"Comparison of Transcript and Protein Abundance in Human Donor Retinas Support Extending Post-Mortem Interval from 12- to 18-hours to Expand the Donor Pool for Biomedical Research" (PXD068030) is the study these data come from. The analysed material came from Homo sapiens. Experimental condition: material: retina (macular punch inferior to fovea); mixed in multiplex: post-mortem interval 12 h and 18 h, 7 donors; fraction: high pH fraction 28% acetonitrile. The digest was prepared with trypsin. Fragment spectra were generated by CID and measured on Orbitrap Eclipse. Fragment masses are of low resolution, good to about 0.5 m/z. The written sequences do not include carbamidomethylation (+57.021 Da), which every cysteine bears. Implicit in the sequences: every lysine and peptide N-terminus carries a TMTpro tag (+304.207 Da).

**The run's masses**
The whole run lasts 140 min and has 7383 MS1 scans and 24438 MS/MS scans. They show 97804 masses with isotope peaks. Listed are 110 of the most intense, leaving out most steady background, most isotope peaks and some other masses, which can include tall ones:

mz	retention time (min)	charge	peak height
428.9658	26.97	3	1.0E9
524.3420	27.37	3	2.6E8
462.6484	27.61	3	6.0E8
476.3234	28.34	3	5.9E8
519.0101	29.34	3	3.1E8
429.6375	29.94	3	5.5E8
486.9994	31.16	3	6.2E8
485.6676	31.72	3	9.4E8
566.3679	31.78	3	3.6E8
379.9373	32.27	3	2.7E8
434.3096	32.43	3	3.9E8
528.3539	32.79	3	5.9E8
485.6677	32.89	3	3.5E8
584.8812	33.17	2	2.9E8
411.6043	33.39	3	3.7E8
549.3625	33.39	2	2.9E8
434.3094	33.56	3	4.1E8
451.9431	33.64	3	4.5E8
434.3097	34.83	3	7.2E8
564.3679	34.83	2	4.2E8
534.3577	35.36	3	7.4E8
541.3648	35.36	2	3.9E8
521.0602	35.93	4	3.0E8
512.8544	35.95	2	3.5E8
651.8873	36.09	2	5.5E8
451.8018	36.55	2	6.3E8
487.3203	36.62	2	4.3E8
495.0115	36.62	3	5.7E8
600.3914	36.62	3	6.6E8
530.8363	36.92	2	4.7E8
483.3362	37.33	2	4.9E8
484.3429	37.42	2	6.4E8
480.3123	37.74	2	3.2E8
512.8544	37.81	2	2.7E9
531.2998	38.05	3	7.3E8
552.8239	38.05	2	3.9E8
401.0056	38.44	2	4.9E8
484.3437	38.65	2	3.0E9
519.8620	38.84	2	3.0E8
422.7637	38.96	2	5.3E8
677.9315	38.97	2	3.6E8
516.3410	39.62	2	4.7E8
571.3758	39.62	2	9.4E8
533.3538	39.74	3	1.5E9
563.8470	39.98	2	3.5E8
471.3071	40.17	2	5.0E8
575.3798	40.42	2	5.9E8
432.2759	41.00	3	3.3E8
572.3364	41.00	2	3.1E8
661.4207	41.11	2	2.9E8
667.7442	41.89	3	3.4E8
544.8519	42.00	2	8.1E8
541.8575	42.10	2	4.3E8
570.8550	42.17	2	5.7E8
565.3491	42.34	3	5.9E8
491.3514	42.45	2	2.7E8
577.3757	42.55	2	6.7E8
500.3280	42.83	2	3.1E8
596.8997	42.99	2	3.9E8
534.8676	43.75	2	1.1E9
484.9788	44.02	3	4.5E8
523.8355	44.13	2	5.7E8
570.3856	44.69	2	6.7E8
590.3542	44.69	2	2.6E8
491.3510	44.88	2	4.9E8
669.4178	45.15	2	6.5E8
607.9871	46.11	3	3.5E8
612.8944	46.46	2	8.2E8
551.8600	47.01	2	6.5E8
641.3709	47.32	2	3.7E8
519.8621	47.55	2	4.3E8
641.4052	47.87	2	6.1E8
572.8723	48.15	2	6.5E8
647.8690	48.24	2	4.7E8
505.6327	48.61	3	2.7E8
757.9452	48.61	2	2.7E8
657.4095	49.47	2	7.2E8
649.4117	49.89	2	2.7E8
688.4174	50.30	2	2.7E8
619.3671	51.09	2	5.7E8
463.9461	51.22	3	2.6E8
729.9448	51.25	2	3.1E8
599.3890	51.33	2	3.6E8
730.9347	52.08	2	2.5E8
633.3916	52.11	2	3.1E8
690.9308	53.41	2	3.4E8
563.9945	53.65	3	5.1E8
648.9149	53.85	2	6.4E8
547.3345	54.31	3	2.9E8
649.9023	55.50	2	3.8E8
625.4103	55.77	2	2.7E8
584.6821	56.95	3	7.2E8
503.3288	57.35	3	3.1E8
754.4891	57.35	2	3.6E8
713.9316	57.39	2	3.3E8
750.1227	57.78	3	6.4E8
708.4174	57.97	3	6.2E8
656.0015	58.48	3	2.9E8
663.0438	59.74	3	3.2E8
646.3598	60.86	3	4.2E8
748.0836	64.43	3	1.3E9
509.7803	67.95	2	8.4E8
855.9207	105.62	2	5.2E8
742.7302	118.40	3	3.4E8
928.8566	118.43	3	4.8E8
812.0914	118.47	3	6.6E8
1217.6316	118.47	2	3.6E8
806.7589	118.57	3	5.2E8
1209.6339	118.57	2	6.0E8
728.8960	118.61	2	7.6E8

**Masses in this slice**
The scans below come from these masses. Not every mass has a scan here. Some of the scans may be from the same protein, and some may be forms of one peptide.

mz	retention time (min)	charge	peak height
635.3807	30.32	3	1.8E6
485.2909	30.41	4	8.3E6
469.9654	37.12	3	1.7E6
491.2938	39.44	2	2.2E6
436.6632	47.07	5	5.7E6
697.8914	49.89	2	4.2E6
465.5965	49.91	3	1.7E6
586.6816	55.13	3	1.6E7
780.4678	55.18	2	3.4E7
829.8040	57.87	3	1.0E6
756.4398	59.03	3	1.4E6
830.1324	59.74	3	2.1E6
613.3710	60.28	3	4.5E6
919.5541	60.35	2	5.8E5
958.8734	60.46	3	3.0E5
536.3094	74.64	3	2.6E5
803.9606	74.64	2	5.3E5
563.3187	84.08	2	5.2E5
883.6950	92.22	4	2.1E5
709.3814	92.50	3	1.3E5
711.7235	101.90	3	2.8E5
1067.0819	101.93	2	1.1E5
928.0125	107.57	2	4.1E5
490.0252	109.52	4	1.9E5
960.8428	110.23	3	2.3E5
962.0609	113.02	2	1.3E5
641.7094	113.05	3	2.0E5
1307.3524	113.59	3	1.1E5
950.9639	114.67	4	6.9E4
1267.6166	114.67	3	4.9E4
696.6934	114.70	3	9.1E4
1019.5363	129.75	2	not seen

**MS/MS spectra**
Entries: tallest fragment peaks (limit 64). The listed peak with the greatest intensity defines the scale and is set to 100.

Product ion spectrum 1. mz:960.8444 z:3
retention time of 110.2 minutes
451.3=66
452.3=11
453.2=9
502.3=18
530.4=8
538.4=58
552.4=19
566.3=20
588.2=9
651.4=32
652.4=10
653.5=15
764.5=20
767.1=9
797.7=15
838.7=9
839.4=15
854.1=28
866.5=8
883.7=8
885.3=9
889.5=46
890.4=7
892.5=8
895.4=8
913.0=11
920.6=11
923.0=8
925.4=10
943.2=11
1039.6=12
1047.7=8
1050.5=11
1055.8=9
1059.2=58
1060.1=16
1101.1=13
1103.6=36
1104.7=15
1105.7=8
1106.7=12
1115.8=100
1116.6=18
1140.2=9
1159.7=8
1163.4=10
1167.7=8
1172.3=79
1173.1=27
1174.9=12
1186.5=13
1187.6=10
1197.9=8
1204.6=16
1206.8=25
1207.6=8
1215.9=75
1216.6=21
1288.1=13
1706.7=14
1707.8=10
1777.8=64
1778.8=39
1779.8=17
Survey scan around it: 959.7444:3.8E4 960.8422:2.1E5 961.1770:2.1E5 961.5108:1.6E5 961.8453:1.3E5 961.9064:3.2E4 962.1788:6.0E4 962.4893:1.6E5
First choice: TWTLCGT(+79.97)PEYLAPEIILSK [60%]; or TWTLCGTPEY(+79.97)LAPEIILSK [20%]; or TWT(+79.97)LCGTPEYLAPEIILSK [10%]
The site of the modification is ambiguous.
From: cAMP-dependent protein kinase catalytic subunit alpha (PRKACA, P17612) (or a close relative)
Fragment annotation (first sequence): b16^2 at 1115.8; b17^2 at 1172.3; b18^2 at 1215.9; y1 at 451.3; b12 at 1777.8; b15^2 at 1059.2; y2 at 538.4; b12^2 at 889.5; b12 isotope at 1778.8; y7 at 1103.6; y3 at 651.4; b11^2 at 854.1; b18-18^2 at 1206.8; y4 at 764.5; y7^2 at 552.4; b7 at 1204.6; y7 isotope at 1104.7; b10^2 at 797.7; y12^2 at 839.4; b11 at 1706.7; b7-18 at 1186.5; y8 at 1174.9; b16-18^2 or b7-98 at 1106.7; y1 isotope at 452.3; y13-18^2 at 920.6; b11 isotope at 1707.8; y3 isotope at 652.4; b7-18 isotope at 1187.6; y8^2 at 588.2

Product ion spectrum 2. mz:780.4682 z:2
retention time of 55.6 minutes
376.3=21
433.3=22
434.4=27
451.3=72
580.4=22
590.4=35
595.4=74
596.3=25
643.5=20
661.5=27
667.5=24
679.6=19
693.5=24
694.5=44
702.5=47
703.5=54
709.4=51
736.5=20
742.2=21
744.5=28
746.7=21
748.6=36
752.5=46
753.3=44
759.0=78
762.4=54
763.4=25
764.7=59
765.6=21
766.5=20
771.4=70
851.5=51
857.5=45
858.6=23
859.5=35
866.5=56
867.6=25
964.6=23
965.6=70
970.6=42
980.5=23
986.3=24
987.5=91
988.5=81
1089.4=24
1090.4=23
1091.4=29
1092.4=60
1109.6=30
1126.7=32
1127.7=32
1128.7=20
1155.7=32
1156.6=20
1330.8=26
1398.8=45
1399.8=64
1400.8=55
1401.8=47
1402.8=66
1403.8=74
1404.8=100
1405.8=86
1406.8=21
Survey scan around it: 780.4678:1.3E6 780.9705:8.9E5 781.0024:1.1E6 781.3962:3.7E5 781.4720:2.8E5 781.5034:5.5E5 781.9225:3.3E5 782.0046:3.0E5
First choice: EGVLYVGSK [99%]
From: Beta-synuclein (SNCB, Q16143) (or a close relative)
Fragment annotation: y3 at 595.4; y1 at 451.3; prec-18^2 at 771.4; b6 at 965.6; b5 at 866.5; b4 at 703.5; y5 at 857.5; y4 at 694.5; y6 at 970.6; b3 at 590.4; y8 at 1126.7; b8 at 1109.6; b1 or y1-17 at 434.4; y3 isotope at 596.3; b5 isotope at 867.6; y5 isotope at 858.6; y1-18 at 433.3

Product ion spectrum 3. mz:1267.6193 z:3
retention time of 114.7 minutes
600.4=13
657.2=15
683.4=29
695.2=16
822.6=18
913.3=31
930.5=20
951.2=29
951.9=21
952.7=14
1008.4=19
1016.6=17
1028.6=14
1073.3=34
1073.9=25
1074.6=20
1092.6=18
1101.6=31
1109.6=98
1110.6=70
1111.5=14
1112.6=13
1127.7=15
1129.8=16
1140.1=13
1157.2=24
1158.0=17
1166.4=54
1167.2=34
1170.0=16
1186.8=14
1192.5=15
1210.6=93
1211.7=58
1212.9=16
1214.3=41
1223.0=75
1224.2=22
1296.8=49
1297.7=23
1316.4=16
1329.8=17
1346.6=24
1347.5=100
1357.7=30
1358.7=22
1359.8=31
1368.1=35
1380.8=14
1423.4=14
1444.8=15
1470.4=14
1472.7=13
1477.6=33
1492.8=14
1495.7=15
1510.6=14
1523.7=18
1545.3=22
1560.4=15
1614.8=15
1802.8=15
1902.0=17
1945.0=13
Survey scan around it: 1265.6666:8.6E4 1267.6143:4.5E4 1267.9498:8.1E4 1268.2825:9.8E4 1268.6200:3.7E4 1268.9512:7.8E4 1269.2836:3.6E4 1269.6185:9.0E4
First choice: LTYSQETCENLQEMLGELFTPVETPEAPNR [90%]
From: Syntaxin-binding protein 5 (STXBP5, Q5T5C0)
Fragment annotation: y10 at 1109.6; y11 at 1210.6; b18^2 at 1223.0; y10 isotope at 1110.6; y11 isotope at 1211.7; b17^2 at 1166.4; b15^2 at 1073.3; y8 at 913.3; b16^2 at 1101.6; y12 at 1357.7; y17^2 at 951.2; y6 at 683.4; b20^2 at 1346.6; b17-18^2 at 1157.2; y12 isotope at 1358.7; b11^2 at 822.6; b16-18^2 or y10-17 at 1092.6; b14^2 at 1016.6; b22^2 at 1444.8; y27^2 at 1560.4

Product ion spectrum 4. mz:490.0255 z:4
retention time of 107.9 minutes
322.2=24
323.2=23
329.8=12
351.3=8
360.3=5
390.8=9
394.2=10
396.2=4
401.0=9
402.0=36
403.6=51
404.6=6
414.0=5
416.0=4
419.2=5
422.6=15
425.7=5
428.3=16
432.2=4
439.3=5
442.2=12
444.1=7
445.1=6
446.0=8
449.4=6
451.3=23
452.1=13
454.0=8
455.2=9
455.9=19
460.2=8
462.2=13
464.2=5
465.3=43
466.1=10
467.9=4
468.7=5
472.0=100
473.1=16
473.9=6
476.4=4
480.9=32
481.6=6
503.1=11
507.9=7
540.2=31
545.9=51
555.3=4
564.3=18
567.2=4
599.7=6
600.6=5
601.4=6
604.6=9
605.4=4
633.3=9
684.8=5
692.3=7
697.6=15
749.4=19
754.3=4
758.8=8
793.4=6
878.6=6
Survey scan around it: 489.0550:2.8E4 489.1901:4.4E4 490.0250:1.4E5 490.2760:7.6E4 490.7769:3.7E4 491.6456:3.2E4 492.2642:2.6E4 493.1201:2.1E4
First choice: no reliable match

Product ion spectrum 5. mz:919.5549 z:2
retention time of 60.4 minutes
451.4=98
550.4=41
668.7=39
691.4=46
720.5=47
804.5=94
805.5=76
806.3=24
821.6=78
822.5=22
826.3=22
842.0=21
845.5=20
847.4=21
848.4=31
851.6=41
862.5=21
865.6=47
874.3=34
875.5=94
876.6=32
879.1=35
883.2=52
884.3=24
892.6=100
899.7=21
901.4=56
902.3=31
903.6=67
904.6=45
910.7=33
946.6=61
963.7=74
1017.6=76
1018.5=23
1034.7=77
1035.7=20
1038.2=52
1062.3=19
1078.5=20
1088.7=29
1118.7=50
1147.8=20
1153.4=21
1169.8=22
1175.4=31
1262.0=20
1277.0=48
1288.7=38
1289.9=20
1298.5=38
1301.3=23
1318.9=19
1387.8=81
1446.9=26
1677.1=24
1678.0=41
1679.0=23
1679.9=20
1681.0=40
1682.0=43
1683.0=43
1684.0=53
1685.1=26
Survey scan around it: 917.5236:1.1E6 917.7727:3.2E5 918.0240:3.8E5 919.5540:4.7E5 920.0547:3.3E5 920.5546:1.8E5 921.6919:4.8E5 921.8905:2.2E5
First choice: SGAGNIAAATGLVK [99%]
From: Beta-synuclein (SNCB, Q16143)
Fragment annotation: y6 at 892.6; y1 at 451.4; b7 at 875.5; b6 at 804.5; b13 at 1387.8; y5 at 821.6; y8 at 1034.7; b9 at 1017.6; y7 at 963.7; b8 at 946.6; b10 at 1118.7; y4 at 720.5; b5 at 691.4; y2 at 550.4; b12 at 1288.7; prec-18^2 at 910.7; b7 isotope at 876.6; y13 at 1446.9; b9 isotope at 1018.5; y5 isotope at 822.5; y9 at 1147.8; y8 isotope at 1035.7; y10 at 1262.0; b12 isotope at 1289.9; y11 at 1318.9

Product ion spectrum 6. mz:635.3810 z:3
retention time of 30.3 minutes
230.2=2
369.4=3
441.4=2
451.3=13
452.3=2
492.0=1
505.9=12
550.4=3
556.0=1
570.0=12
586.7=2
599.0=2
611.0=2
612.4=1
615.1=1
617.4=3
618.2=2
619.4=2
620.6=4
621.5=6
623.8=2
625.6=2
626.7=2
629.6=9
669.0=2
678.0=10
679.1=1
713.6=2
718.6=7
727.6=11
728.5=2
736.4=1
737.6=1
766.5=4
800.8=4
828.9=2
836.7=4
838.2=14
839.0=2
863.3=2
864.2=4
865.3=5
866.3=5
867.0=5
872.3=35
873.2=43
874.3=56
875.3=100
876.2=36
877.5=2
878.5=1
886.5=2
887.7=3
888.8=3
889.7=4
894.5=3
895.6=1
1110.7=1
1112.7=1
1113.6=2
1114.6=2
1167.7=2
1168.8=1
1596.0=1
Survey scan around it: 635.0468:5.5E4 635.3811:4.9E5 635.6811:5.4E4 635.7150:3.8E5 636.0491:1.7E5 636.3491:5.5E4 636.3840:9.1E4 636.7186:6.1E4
First choice: KGSEQESVK [99%]
From: cAMP-dependent protein kinase catalytic subunit alpha (PRKACA, P17612)
Fragment annotation: y1 at 451.3; b5^2 at 570.0; b4^2 at 505.9; b8^2 at 727.6; b7^2 at 678.0; prec-18^3 at 629.6; b8-18^2 at 718.6; y2 at 550.4; y5 at 894.5; b1^2 at 369.4; b3^2 at 441.4; b7-18^2 at 669.0; y5-17 at 877.5; y1 isotope at 452.3; y8 at 1167.7; y5 isotope at 895.6; y7 at 1110.7; y5-17 isotope at 878.5; y8 isotope at 1168.8

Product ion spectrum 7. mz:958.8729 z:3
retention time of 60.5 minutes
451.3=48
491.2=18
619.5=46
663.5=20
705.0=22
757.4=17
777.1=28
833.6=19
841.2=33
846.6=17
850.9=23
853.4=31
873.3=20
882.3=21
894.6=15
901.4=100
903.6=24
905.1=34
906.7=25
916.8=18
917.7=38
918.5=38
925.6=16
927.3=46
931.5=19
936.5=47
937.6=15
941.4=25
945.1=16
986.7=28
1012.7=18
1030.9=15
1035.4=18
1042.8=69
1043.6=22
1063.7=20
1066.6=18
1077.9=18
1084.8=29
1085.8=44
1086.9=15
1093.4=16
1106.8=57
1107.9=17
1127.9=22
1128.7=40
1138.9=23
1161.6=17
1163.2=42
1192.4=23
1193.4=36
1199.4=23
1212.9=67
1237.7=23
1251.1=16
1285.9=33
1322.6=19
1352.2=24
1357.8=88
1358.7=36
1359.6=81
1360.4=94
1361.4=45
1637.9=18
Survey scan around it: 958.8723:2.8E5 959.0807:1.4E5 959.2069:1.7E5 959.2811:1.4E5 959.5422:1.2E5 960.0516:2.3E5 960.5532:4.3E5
First choice: ADSINKPFAQQCQDLVK [99%]
From: Sphingomyelin phosphodiesterase 4 (SMPD4, Q9NXE4)
Fragment annotation: b16^2 at 1212.9; b14^2 at 1106.8; y1 at 451.3; b6^2 at 619.5; b15^2 at 1163.2; b11^2 at 905.1; b10^2 at 841.2; b9^2 at 777.1; y5 at 906.7; b6 at 1237.7; y3 at 663.5; y8 at 1322.6; y11 at 1637.9; b2 at 491.2; y6 at 1066.6; y12^2 at 1035.4

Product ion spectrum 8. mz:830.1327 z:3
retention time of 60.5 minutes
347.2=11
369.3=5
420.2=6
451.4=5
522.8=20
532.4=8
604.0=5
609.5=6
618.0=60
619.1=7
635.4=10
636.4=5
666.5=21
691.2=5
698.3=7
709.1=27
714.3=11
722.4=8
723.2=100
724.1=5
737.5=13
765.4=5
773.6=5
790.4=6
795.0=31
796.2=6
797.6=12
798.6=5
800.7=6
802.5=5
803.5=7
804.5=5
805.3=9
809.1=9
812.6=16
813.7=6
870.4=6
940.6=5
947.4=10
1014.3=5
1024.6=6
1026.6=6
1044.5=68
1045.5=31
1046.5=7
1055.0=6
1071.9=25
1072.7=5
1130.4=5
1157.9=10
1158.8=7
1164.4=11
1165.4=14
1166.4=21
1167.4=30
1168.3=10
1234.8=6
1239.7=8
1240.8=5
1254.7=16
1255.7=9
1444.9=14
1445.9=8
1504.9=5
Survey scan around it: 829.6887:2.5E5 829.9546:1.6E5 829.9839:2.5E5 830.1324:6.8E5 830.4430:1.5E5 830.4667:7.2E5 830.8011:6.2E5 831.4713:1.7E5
First choice: KPTQGNPLPPQIFN(+0.98)GDR [98%]
From: SH3 domain-binding glutamic acid-rich-like protein 2 (SH3BGRL2, Q9UJC5)
Fragment annotation: b8^2 at 723.2; y9 at 1044.5; b6^2 at 618.0; y9 isotope at 1045.5; b14^2 at 1071.9; b7^2 at 666.5; y9^2 at 522.8; y11 at 1254.7; b8 at 1444.9; b1 at 737.5; y3 at 347.2; b8-18^2 or b8-17^2 at 714.3; y8 at 947.4; b16^2 at 1157.9; y11 isotope at 1255.7; y6 at 722.4; b4^2 at 532.4; b8 isotope at 1445.9; b6 at 1234.8; b13^2 at 1014.3; b12^2 at 940.6; b1^2 at 369.3

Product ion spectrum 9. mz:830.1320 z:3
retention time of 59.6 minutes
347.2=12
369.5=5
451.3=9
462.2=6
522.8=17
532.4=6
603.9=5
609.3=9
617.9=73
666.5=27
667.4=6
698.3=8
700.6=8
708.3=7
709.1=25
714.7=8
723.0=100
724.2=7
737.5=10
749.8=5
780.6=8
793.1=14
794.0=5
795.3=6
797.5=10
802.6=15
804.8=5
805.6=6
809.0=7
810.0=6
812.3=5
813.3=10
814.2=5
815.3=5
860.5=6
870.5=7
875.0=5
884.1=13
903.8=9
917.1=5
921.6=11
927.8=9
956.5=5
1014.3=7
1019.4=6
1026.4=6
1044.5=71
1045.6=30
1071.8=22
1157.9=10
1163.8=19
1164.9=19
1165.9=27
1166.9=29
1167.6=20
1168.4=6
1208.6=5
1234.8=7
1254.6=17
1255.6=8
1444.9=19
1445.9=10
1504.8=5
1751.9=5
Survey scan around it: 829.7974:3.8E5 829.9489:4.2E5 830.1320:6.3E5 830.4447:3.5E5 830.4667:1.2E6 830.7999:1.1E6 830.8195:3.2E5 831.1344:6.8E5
Same precursor as scan 8. Shared peaks include scan 8's b8^2, b13^2, b14^2, b16^2, y3, y9, y9^2 and y11.
First choice: KPTQGNPLPPQIFN(+0.98)GDR [99%]
From: SH3 domain-binding glutamic acid-rich-like protein 2 (SH3BGRL2, Q9UJC5)
Fragment annotation: b8^2 at 723.0; b6^2 at 617.9; y9 at 1044.5; y9 isotope at 1045.6; b7^2 at 666.5; b14^2 at 1071.8; b8 at 1444.9; y11 at 1254.6; y9^2 at 522.8; b11^2 at 884.1; y3 at 347.2; b16^2 at 1157.9; b1 at 737.5; b8 isotope at 1445.9; y5 at 609.3; y11 isotope at 1255.6; b6 at 1234.8; b13^2 at 1014.3; y9-18 at 1026.4; b4^2 at 532.4; y4 at 462.2; b11-18^2 at 875.0; y16 at 1751.9; b1^2 at 369.5

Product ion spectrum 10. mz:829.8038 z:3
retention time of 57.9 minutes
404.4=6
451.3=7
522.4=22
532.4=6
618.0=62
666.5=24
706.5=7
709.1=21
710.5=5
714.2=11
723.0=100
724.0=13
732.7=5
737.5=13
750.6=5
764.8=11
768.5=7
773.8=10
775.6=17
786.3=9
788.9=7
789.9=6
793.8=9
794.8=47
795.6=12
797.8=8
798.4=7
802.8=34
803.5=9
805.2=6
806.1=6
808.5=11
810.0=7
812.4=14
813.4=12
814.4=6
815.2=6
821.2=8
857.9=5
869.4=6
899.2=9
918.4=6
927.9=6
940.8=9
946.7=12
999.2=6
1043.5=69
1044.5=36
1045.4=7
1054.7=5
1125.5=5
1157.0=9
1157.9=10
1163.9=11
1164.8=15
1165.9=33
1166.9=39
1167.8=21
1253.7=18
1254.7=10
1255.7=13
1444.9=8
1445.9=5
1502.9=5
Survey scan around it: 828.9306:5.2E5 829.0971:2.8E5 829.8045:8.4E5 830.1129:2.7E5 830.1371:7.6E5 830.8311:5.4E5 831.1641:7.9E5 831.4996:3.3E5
Relative to scan 9, the neutral mass is about 0.98 Da lighter. The peaks in common include that scan's b1, b4^2, b6^2, b7^2, b8, b8^2 and y9^2.
First choice: KPTQGNPLPPQIFNGDR [90%]
From: SH3 domain-binding glutamic acid-rich-like protein 2 (SH3BGRL2, Q9UJC5)
Fragment annotation: b8^2 at 723.0; y9 at 1043.5; b6^2 at 618.0; y9 isotope at 1044.5; b7^2 at 666.5; y9^2 at 522.4; y11 at 1253.7; b1 at 737.5; y8 at 946.7; b8-18^2 at 714.2; y11 isotope at 1254.7; b12^2 at 940.8; b8 at 1444.9; b4^2 at 532.4; b8 isotope at 1445.9

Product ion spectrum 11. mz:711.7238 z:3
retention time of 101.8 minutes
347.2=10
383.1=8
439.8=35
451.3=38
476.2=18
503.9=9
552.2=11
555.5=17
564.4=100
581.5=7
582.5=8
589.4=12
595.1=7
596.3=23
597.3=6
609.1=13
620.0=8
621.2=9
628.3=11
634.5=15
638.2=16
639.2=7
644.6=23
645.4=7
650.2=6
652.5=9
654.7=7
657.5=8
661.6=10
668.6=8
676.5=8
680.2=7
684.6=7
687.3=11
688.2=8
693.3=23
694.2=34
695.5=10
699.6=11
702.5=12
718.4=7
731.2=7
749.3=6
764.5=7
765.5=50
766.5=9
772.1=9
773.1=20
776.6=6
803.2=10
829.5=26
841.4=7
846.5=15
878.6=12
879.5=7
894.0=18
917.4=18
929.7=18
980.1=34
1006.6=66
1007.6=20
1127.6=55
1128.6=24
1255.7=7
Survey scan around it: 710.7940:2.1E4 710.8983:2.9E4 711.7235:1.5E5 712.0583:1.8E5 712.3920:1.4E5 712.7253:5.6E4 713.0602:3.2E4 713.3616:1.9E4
First choice: LESMLQPLAQELEATR [99%]
From: FYVE and coiled-coil domain-containing protein 1 (FYCO1, Q9BQS8)
Fragment annotation: y10^2 at 564.4; b6 at 1006.6; y10 at 1127.6; b4 at 765.5; b5^2 at 439.8; b15^2 at 980.1; b12^2 or y7-17 at 829.5; y10 isotope at 1128.6; b9^2 at 644.6; b11^2 at 773.1; b6 isotope at 1007.6; y8 at 917.4; b14^2 at 929.7; y4 at 476.2; b13^2 at 894.0; b3 at 634.5; y7 at 846.5; b8^2 at 609.1; b5 at 878.6; y5 at 589.4; y11^2 at 628.3; b10-18^2 at 699.6; y3 at 347.2; b4 isotope at 766.5; y6 at 718.4; y11 at 1255.7; b5 isotope at 879.5

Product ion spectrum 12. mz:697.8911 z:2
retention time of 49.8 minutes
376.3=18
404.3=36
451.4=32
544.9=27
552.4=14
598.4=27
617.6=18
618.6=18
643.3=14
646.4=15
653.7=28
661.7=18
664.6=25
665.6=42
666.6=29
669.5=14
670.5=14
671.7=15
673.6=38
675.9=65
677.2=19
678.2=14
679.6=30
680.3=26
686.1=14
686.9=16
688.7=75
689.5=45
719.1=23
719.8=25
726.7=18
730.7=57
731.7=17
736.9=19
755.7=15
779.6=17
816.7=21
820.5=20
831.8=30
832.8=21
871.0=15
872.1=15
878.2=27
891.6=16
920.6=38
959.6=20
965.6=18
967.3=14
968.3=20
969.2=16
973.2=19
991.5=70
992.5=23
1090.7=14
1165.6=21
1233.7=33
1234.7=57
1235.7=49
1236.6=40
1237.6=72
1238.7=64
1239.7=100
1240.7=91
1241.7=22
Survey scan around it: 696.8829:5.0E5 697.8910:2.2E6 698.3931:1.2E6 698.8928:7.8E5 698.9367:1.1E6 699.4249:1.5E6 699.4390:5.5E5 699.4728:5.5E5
First choice: VATMLATGGNR [99%]
From: Growth hormone-inducible transmembrane protein (GHITM, Q9H3K2)
Fragment annotation: y10 at 991.5; y9 at 920.6; b1 at 404.3; a4 at 679.6; b5 at 820.5; a1 at 376.3; b6 at 891.6; y7-18 at 670.5

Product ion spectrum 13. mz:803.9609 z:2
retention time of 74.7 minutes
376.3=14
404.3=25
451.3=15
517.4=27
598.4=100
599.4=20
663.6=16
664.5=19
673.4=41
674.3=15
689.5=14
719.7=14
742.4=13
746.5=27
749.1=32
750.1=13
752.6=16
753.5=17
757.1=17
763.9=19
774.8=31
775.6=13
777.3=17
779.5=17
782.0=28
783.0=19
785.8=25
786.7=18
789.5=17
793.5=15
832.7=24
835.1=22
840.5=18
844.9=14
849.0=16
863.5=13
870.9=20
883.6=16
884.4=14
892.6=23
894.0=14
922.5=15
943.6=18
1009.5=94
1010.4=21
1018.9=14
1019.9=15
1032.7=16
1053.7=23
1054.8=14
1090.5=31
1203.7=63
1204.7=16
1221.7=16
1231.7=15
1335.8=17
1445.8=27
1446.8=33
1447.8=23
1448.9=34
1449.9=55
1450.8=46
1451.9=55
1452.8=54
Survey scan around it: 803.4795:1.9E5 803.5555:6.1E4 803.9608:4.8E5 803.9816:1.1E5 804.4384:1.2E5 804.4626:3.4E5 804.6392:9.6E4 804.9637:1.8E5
First choice: VLFETDLVNPR [99%]
From: Nidogen-1 (NID1, P14543)
Fragment annotation: y5 at 598.4; b6 at 1009.5; y10 at 1203.7; y9 at 1090.5; b2 at 517.4; b1 at 404.3; b6 isotope at 1010.4; y5 isotope at 599.4; b3 at 664.5; y8 at 943.6; b9 at 1335.8; b8 at 1221.7; y10 isotope at 1204.7; b4 at 793.5; a1 at 376.3

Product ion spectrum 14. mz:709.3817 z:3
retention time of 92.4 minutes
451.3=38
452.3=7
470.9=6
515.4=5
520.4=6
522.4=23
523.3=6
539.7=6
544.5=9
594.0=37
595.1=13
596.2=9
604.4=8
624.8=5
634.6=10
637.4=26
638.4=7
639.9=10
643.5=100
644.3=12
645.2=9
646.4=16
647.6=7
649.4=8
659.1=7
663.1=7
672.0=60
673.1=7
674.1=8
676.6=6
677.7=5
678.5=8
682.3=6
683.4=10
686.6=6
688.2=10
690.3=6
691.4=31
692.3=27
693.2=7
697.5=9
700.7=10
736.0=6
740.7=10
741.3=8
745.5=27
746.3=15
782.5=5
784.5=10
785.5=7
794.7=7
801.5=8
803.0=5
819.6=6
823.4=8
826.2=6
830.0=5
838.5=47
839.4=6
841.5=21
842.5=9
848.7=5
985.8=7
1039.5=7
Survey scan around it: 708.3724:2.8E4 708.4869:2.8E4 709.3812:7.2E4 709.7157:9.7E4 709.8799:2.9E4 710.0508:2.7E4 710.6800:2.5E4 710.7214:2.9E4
First choice: FEDTLEFVGFDAK [90%]
From: Cullin-4B (CUL4B, Q13620)
Fragment annotation: b8^2 at 643.5; b9^2 at 672.0; y1 at 451.3; b7^2 at 594.0; b10^2 at 745.5; y3 at 637.4; y2 at 522.4; y5 at 841.5; b8-18^2 at 634.6; y4 at 784.5; y7^2 at 544.5; y5 isotope at 842.5; b6 at 1039.5; y3 isotope at 638.4; y6^2 at 470.9; y2 isotope at 523.3; b11^2 at 803.0

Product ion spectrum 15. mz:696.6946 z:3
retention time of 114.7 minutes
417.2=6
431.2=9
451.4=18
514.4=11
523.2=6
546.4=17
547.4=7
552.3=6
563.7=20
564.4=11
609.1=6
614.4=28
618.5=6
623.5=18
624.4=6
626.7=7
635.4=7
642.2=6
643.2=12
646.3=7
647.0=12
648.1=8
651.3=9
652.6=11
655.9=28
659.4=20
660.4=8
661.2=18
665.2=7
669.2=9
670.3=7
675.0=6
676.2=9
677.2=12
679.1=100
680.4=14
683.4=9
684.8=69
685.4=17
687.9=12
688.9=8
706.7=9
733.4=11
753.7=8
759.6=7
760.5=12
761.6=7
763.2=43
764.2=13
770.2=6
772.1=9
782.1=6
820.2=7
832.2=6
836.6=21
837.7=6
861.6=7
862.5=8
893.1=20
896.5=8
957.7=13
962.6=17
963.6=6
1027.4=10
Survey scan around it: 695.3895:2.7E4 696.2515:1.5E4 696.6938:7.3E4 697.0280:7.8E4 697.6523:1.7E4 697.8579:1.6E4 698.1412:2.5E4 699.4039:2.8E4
First choice: WFEEMVTTTLELER [90%]
From: Growth arrest-specific protein 7 (GAS7, O60861)
Fragment annotation: b10-18^2 at 763.2; b7^2 at 614.4; b8-18^2 at 655.9; b11^2 at 836.6; y5 at 659.4; b12^2 at 893.1; y8 at 962.6; y4 at 546.4; b13^2 at 957.7; y6 at 760.5; b5 at 1027.4; b10^2 at 772.1; y7^2 at 431.2; b4 at 896.5; y5 isotope at 660.4; y4 isotope at 547.4; y7 at 861.6; y6 isotope at 761.6; y8 isotope at 963.6; y3 at 417.2

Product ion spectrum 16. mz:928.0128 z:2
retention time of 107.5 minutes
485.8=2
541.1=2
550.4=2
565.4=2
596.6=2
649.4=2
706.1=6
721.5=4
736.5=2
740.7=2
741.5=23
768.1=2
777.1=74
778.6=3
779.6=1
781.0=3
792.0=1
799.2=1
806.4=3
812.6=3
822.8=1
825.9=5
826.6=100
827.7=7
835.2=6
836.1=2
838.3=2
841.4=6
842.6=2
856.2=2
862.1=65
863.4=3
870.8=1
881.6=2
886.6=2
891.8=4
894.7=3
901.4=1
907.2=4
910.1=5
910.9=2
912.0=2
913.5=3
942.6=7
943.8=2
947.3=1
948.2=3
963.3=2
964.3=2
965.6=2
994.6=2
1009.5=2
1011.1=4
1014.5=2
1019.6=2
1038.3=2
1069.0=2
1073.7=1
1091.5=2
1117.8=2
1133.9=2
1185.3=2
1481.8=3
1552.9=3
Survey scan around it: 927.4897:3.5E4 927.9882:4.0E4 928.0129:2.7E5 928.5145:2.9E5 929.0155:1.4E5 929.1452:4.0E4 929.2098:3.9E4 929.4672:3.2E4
First choice: FIYITPEELAAVAN [90%]
From: DDRGK domain-containing protein 1 (DDRGK1, Q96HY6)
Fragment annotation: b10^2 at 741.5; b5 at 942.6; b4 at 841.4; b10 at 1481.8; y9 at 913.5; b11 at 1552.9; b5 isotope at 943.8; y10 at 1014.5; b4 isotope at 842.6

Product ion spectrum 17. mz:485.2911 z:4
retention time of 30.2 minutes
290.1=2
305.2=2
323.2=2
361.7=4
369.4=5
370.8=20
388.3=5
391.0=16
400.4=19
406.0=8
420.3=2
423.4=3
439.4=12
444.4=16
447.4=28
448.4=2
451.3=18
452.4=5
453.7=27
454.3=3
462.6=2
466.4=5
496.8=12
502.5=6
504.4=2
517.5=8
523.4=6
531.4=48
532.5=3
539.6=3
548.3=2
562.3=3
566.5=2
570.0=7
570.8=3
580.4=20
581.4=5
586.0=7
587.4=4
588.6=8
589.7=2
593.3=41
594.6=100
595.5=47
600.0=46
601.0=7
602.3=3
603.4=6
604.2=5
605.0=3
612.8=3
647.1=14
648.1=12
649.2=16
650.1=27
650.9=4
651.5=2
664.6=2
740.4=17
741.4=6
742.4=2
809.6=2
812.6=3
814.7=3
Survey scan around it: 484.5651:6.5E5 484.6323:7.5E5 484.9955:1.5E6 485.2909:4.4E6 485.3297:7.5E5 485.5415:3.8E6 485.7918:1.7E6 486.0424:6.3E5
First choice: GVKPAHCEK [98%]
From: Ketimine reductase mu-crystallin (CRYM, Q14894)
Fragment annotation: b5^2 at 531.4; b6^2 at 600.0; b3^2 at 447.4; b7^3 at 453.7; y3^2 at 370.8; y2 at 580.4; b6^3 at 400.4; y1 at 451.3; y3 at 740.4; y4^2 at 439.4; b8^3 at 496.8; y3 isotope at 741.4; y1 isotope at 452.4; y2 isotope at 581.4; y2-18 at 562.3

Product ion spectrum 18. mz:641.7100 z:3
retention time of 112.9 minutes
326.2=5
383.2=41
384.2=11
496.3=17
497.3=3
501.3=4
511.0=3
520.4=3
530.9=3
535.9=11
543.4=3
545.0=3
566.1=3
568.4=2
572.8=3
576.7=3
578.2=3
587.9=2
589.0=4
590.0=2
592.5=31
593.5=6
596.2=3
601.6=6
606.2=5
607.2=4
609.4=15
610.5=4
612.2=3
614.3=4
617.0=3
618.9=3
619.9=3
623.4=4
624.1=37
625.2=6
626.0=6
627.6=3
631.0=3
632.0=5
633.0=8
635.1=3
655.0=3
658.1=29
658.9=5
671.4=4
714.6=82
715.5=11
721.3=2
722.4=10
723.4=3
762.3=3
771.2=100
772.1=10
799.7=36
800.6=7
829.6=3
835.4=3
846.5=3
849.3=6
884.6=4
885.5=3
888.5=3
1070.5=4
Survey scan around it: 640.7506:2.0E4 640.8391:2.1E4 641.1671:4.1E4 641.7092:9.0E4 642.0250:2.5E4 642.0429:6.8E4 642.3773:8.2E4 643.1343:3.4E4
First choice: EIPDEISILLLGVAH [90%]
From: Pigment epithelium-derived factor (SERPINF1, P36955)
Fragment annotation: b11^2 at 771.2; b10^2 at 714.6; y4 at 383.2; b12^2 at 799.7; b8-18^2 at 592.5; b9^2 at 658.1; y5 at 496.3; y6 at 609.4; b7-18^2 at 535.9; y4 isotope at 384.2; y7 at 722.4; y3 at 326.2; b7-18 at 1070.5; y6 isotope at 610.5; y5 isotope at 497.3; y8 at 835.4; y7 isotope at 723.4; b5 at 888.5

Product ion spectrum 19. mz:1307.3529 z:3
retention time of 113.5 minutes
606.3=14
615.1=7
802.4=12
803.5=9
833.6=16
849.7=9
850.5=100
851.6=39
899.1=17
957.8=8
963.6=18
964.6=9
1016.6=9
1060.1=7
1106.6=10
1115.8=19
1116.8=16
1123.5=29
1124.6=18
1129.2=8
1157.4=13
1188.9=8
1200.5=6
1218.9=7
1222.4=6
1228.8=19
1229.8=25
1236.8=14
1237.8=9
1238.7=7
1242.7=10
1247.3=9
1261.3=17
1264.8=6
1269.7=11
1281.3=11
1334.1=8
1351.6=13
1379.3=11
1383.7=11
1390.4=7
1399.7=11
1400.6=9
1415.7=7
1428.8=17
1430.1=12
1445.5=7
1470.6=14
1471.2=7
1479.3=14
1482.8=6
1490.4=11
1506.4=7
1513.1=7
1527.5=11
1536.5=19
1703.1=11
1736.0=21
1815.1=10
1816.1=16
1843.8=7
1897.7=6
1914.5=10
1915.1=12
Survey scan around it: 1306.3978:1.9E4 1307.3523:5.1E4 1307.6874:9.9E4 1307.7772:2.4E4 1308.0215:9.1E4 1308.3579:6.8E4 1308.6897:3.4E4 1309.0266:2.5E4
First choice: SLTPVTLVLAEDGTIVDDDDYFLCLPSNTK [90%]
From: DNA fragmentation factor subunit alpha (DFFA, O00273)
Fragment annotation: y5 at 850.5; y5 isotope at 851.6; y7 at 1123.5; b8 at 1115.8; b9 at 1228.8; y6 at 963.6; y7 isotope at 1124.6; b15-18^2 at 899.1; b11 at 1428.8; b8 isotope at 1116.8; b3 at 606.3; b24^2 at 1479.3; y8 at 1236.8; b5 at 802.4; y9 at 1383.7; b15 at 1815.1; y7-17 at 1106.6; y6 isotope at 964.6; b7 at 1016.6; y8 isotope at 1237.8; y18^2 at 1188.9; b16^2 at 957.8; b23-18^2 at 1390.4; b9^2 at 615.1

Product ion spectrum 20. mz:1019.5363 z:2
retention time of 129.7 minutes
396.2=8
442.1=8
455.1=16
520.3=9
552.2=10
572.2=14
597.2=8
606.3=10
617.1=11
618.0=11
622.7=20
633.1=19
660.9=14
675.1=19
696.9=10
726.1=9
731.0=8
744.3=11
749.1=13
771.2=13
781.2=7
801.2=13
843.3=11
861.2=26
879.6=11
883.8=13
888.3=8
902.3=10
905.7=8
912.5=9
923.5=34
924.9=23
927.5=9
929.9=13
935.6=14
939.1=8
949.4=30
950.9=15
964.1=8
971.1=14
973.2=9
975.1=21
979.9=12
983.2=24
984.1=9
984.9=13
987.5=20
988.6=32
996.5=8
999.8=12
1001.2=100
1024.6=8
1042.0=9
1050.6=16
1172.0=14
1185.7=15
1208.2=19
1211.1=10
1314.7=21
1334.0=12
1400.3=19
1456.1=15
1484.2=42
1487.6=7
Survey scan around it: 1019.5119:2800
First choice: unidentified

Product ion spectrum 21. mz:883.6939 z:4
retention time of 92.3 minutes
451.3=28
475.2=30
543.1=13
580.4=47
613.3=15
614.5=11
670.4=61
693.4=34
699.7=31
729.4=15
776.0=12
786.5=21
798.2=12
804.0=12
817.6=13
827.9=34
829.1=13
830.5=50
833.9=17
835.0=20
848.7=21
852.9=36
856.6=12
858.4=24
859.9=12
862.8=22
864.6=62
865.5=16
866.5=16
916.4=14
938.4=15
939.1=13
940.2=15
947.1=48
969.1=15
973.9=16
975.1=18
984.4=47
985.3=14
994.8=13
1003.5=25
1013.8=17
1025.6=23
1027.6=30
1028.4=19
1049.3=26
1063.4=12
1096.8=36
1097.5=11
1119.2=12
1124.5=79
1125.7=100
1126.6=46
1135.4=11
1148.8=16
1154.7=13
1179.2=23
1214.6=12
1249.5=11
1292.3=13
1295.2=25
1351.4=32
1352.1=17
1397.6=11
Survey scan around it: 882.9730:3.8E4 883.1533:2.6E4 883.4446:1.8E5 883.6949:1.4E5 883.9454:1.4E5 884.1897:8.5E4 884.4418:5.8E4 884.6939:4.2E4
First choice: KPDCDDWESGLNAMECALHLEK via the M+1 peak [90%]
From: Ferritin heavy chain (FTH1, P02794)
Fragment annotation: b6^2 at 670.4; y4 at 830.5; b19^3 at 947.1; y2 at 580.4; y16^2 at 1096.8; b8^2 at 827.9; y3 at 693.4; b18^2 at 1351.4; b21^3 at 1027.6; b3^2 at 475.2; y1 at 451.3; b13^2 at 1049.3; y15^2 at 1003.5; b15^2 at 1179.2; b12^2 at 1013.8; y14^2 at 939.1; b2-17 at 817.6; y21^2 at 1397.6

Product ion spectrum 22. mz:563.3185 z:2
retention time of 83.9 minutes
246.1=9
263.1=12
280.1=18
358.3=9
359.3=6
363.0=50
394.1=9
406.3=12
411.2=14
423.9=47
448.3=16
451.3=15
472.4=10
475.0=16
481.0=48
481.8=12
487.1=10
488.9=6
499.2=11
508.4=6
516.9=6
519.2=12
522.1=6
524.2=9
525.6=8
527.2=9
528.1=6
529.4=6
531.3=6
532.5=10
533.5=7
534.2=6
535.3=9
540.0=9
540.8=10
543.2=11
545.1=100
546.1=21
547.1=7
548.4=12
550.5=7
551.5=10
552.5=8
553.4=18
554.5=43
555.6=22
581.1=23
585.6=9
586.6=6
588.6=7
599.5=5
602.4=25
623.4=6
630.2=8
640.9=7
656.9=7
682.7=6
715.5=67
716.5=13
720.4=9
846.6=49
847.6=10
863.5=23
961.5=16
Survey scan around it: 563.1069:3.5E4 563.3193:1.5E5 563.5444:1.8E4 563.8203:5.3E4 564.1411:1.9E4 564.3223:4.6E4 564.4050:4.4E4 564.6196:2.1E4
First choice: TPVLMNF [98%]
From: Growth hormone-inducible transmembrane protein (GHITM, Q9H3K2)
Fragment annotation: b4 at 715.5; b5 at 846.6; prec-18^2 at 554.5; b3 at 602.4; y2 at 280.1; y3 at 411.2; b4 isotope at 716.5; y2-17 at 263.1; b1 at 406.3; b5 isotope at 847.6; y6 at 720.4; y3-17 at 394.1; y4 at 524.2; y5 at 623.4

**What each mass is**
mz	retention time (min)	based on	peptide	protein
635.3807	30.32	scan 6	KGSEQESVK	PRKACA
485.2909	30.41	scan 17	GVKPAHCEK	CRYM
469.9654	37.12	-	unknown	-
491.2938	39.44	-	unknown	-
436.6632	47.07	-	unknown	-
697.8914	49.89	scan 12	VATMLATGGNR	GHITM
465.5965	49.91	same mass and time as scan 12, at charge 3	VATMLATGGNR	GHITM
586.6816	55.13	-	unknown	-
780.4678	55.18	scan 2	EGVLYVGSK	SNCB (or a close relative)
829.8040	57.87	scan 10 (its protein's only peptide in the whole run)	KPTQGNPLPPQIFNGDR	SH3BGRL2 (rests on one peptide)
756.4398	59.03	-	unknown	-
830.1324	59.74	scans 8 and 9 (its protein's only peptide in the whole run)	KPTQGNPLPPQIFN(+0.98)GDR	SH3BGRL2 (rests on one peptide)
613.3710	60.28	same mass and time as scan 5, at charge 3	SGAGNIAAATGLVK	SNCB
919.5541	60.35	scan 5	SGAGNIAAATGLVK	SNCB
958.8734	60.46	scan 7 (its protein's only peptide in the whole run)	ADSINKPFAQQCQDLVK	SMPD4 (rests on one peptide)
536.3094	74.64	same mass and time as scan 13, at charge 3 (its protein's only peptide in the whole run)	VLFETDLVNPR	NID1 (rests on one peptide)
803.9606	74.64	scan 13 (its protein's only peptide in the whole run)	VLFETDLVNPR	NID1 (rests on one peptide)
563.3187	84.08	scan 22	TPVLMNF	GHITM
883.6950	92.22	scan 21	KPDCDDWESGLNAMECALHLEK via the M+1 peak	FTH1
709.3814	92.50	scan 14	FEDTLEFVGFDAK	CUL4B
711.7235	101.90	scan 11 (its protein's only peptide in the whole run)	LESMLQPLAQELEATR	FYCO1 (rests on one peptide)
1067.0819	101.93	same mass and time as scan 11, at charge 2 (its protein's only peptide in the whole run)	LESMLQPLAQELEATR	FYCO1 (rests on one peptide)
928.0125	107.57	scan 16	FIYITPEELAAVAN	DDRGK1
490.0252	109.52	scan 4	unknown	-
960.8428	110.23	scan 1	TWTLCGT(+79.97)PEYLAPEIILSK (site uncertain)	PRKACA (or a close relative)
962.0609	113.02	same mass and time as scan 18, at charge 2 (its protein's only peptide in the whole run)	EIPDEISILLLGVAH	SERPINF1 (rests on one peptide)
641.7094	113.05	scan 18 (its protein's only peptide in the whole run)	EIPDEISILLLGVAH	SERPINF1 (rests on one peptide)
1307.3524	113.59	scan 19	SLTPVTLVLAEDGTIVDDDDYFLCLPSNTK	DFFA
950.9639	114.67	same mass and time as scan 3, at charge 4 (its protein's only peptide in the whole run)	LTYSQETCENLQEMLGELFTPVETPEAPNR	STXBP5 (rests on one peptide)
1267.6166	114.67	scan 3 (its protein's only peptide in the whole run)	LTYSQETCENLQEMLGELFTPVETPEAPNR	STXBP5 (rests on one peptide)
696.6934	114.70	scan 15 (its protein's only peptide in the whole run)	WFEEMVTTTLELER	GAS7 (rests on one peptide)
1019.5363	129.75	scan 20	unknown	-

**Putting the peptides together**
- Scans 1 and 6: 2 peptides of cAMP-dependent protein kinase catalytic subunit alpha (PRKACA, P17612). These scans cover residues 9-17 and 196-214 of its 351 residues. 1 of the peptides could also come from a close relative.
- Scans 2 and 5: 2 peptides of Beta-synuclein (SNCB, Q16143). These scans cover residues 35-43 and 72-85 of its 134 residues. 1 of the peptides could also come from a close relative.
- Scans 12 and 22: 2 peptides of Growth hormone-inducible transmembrane protein (GHITM, Q9H3K2). These scans cover residues 148-154 and 333-343 of its 345 residues.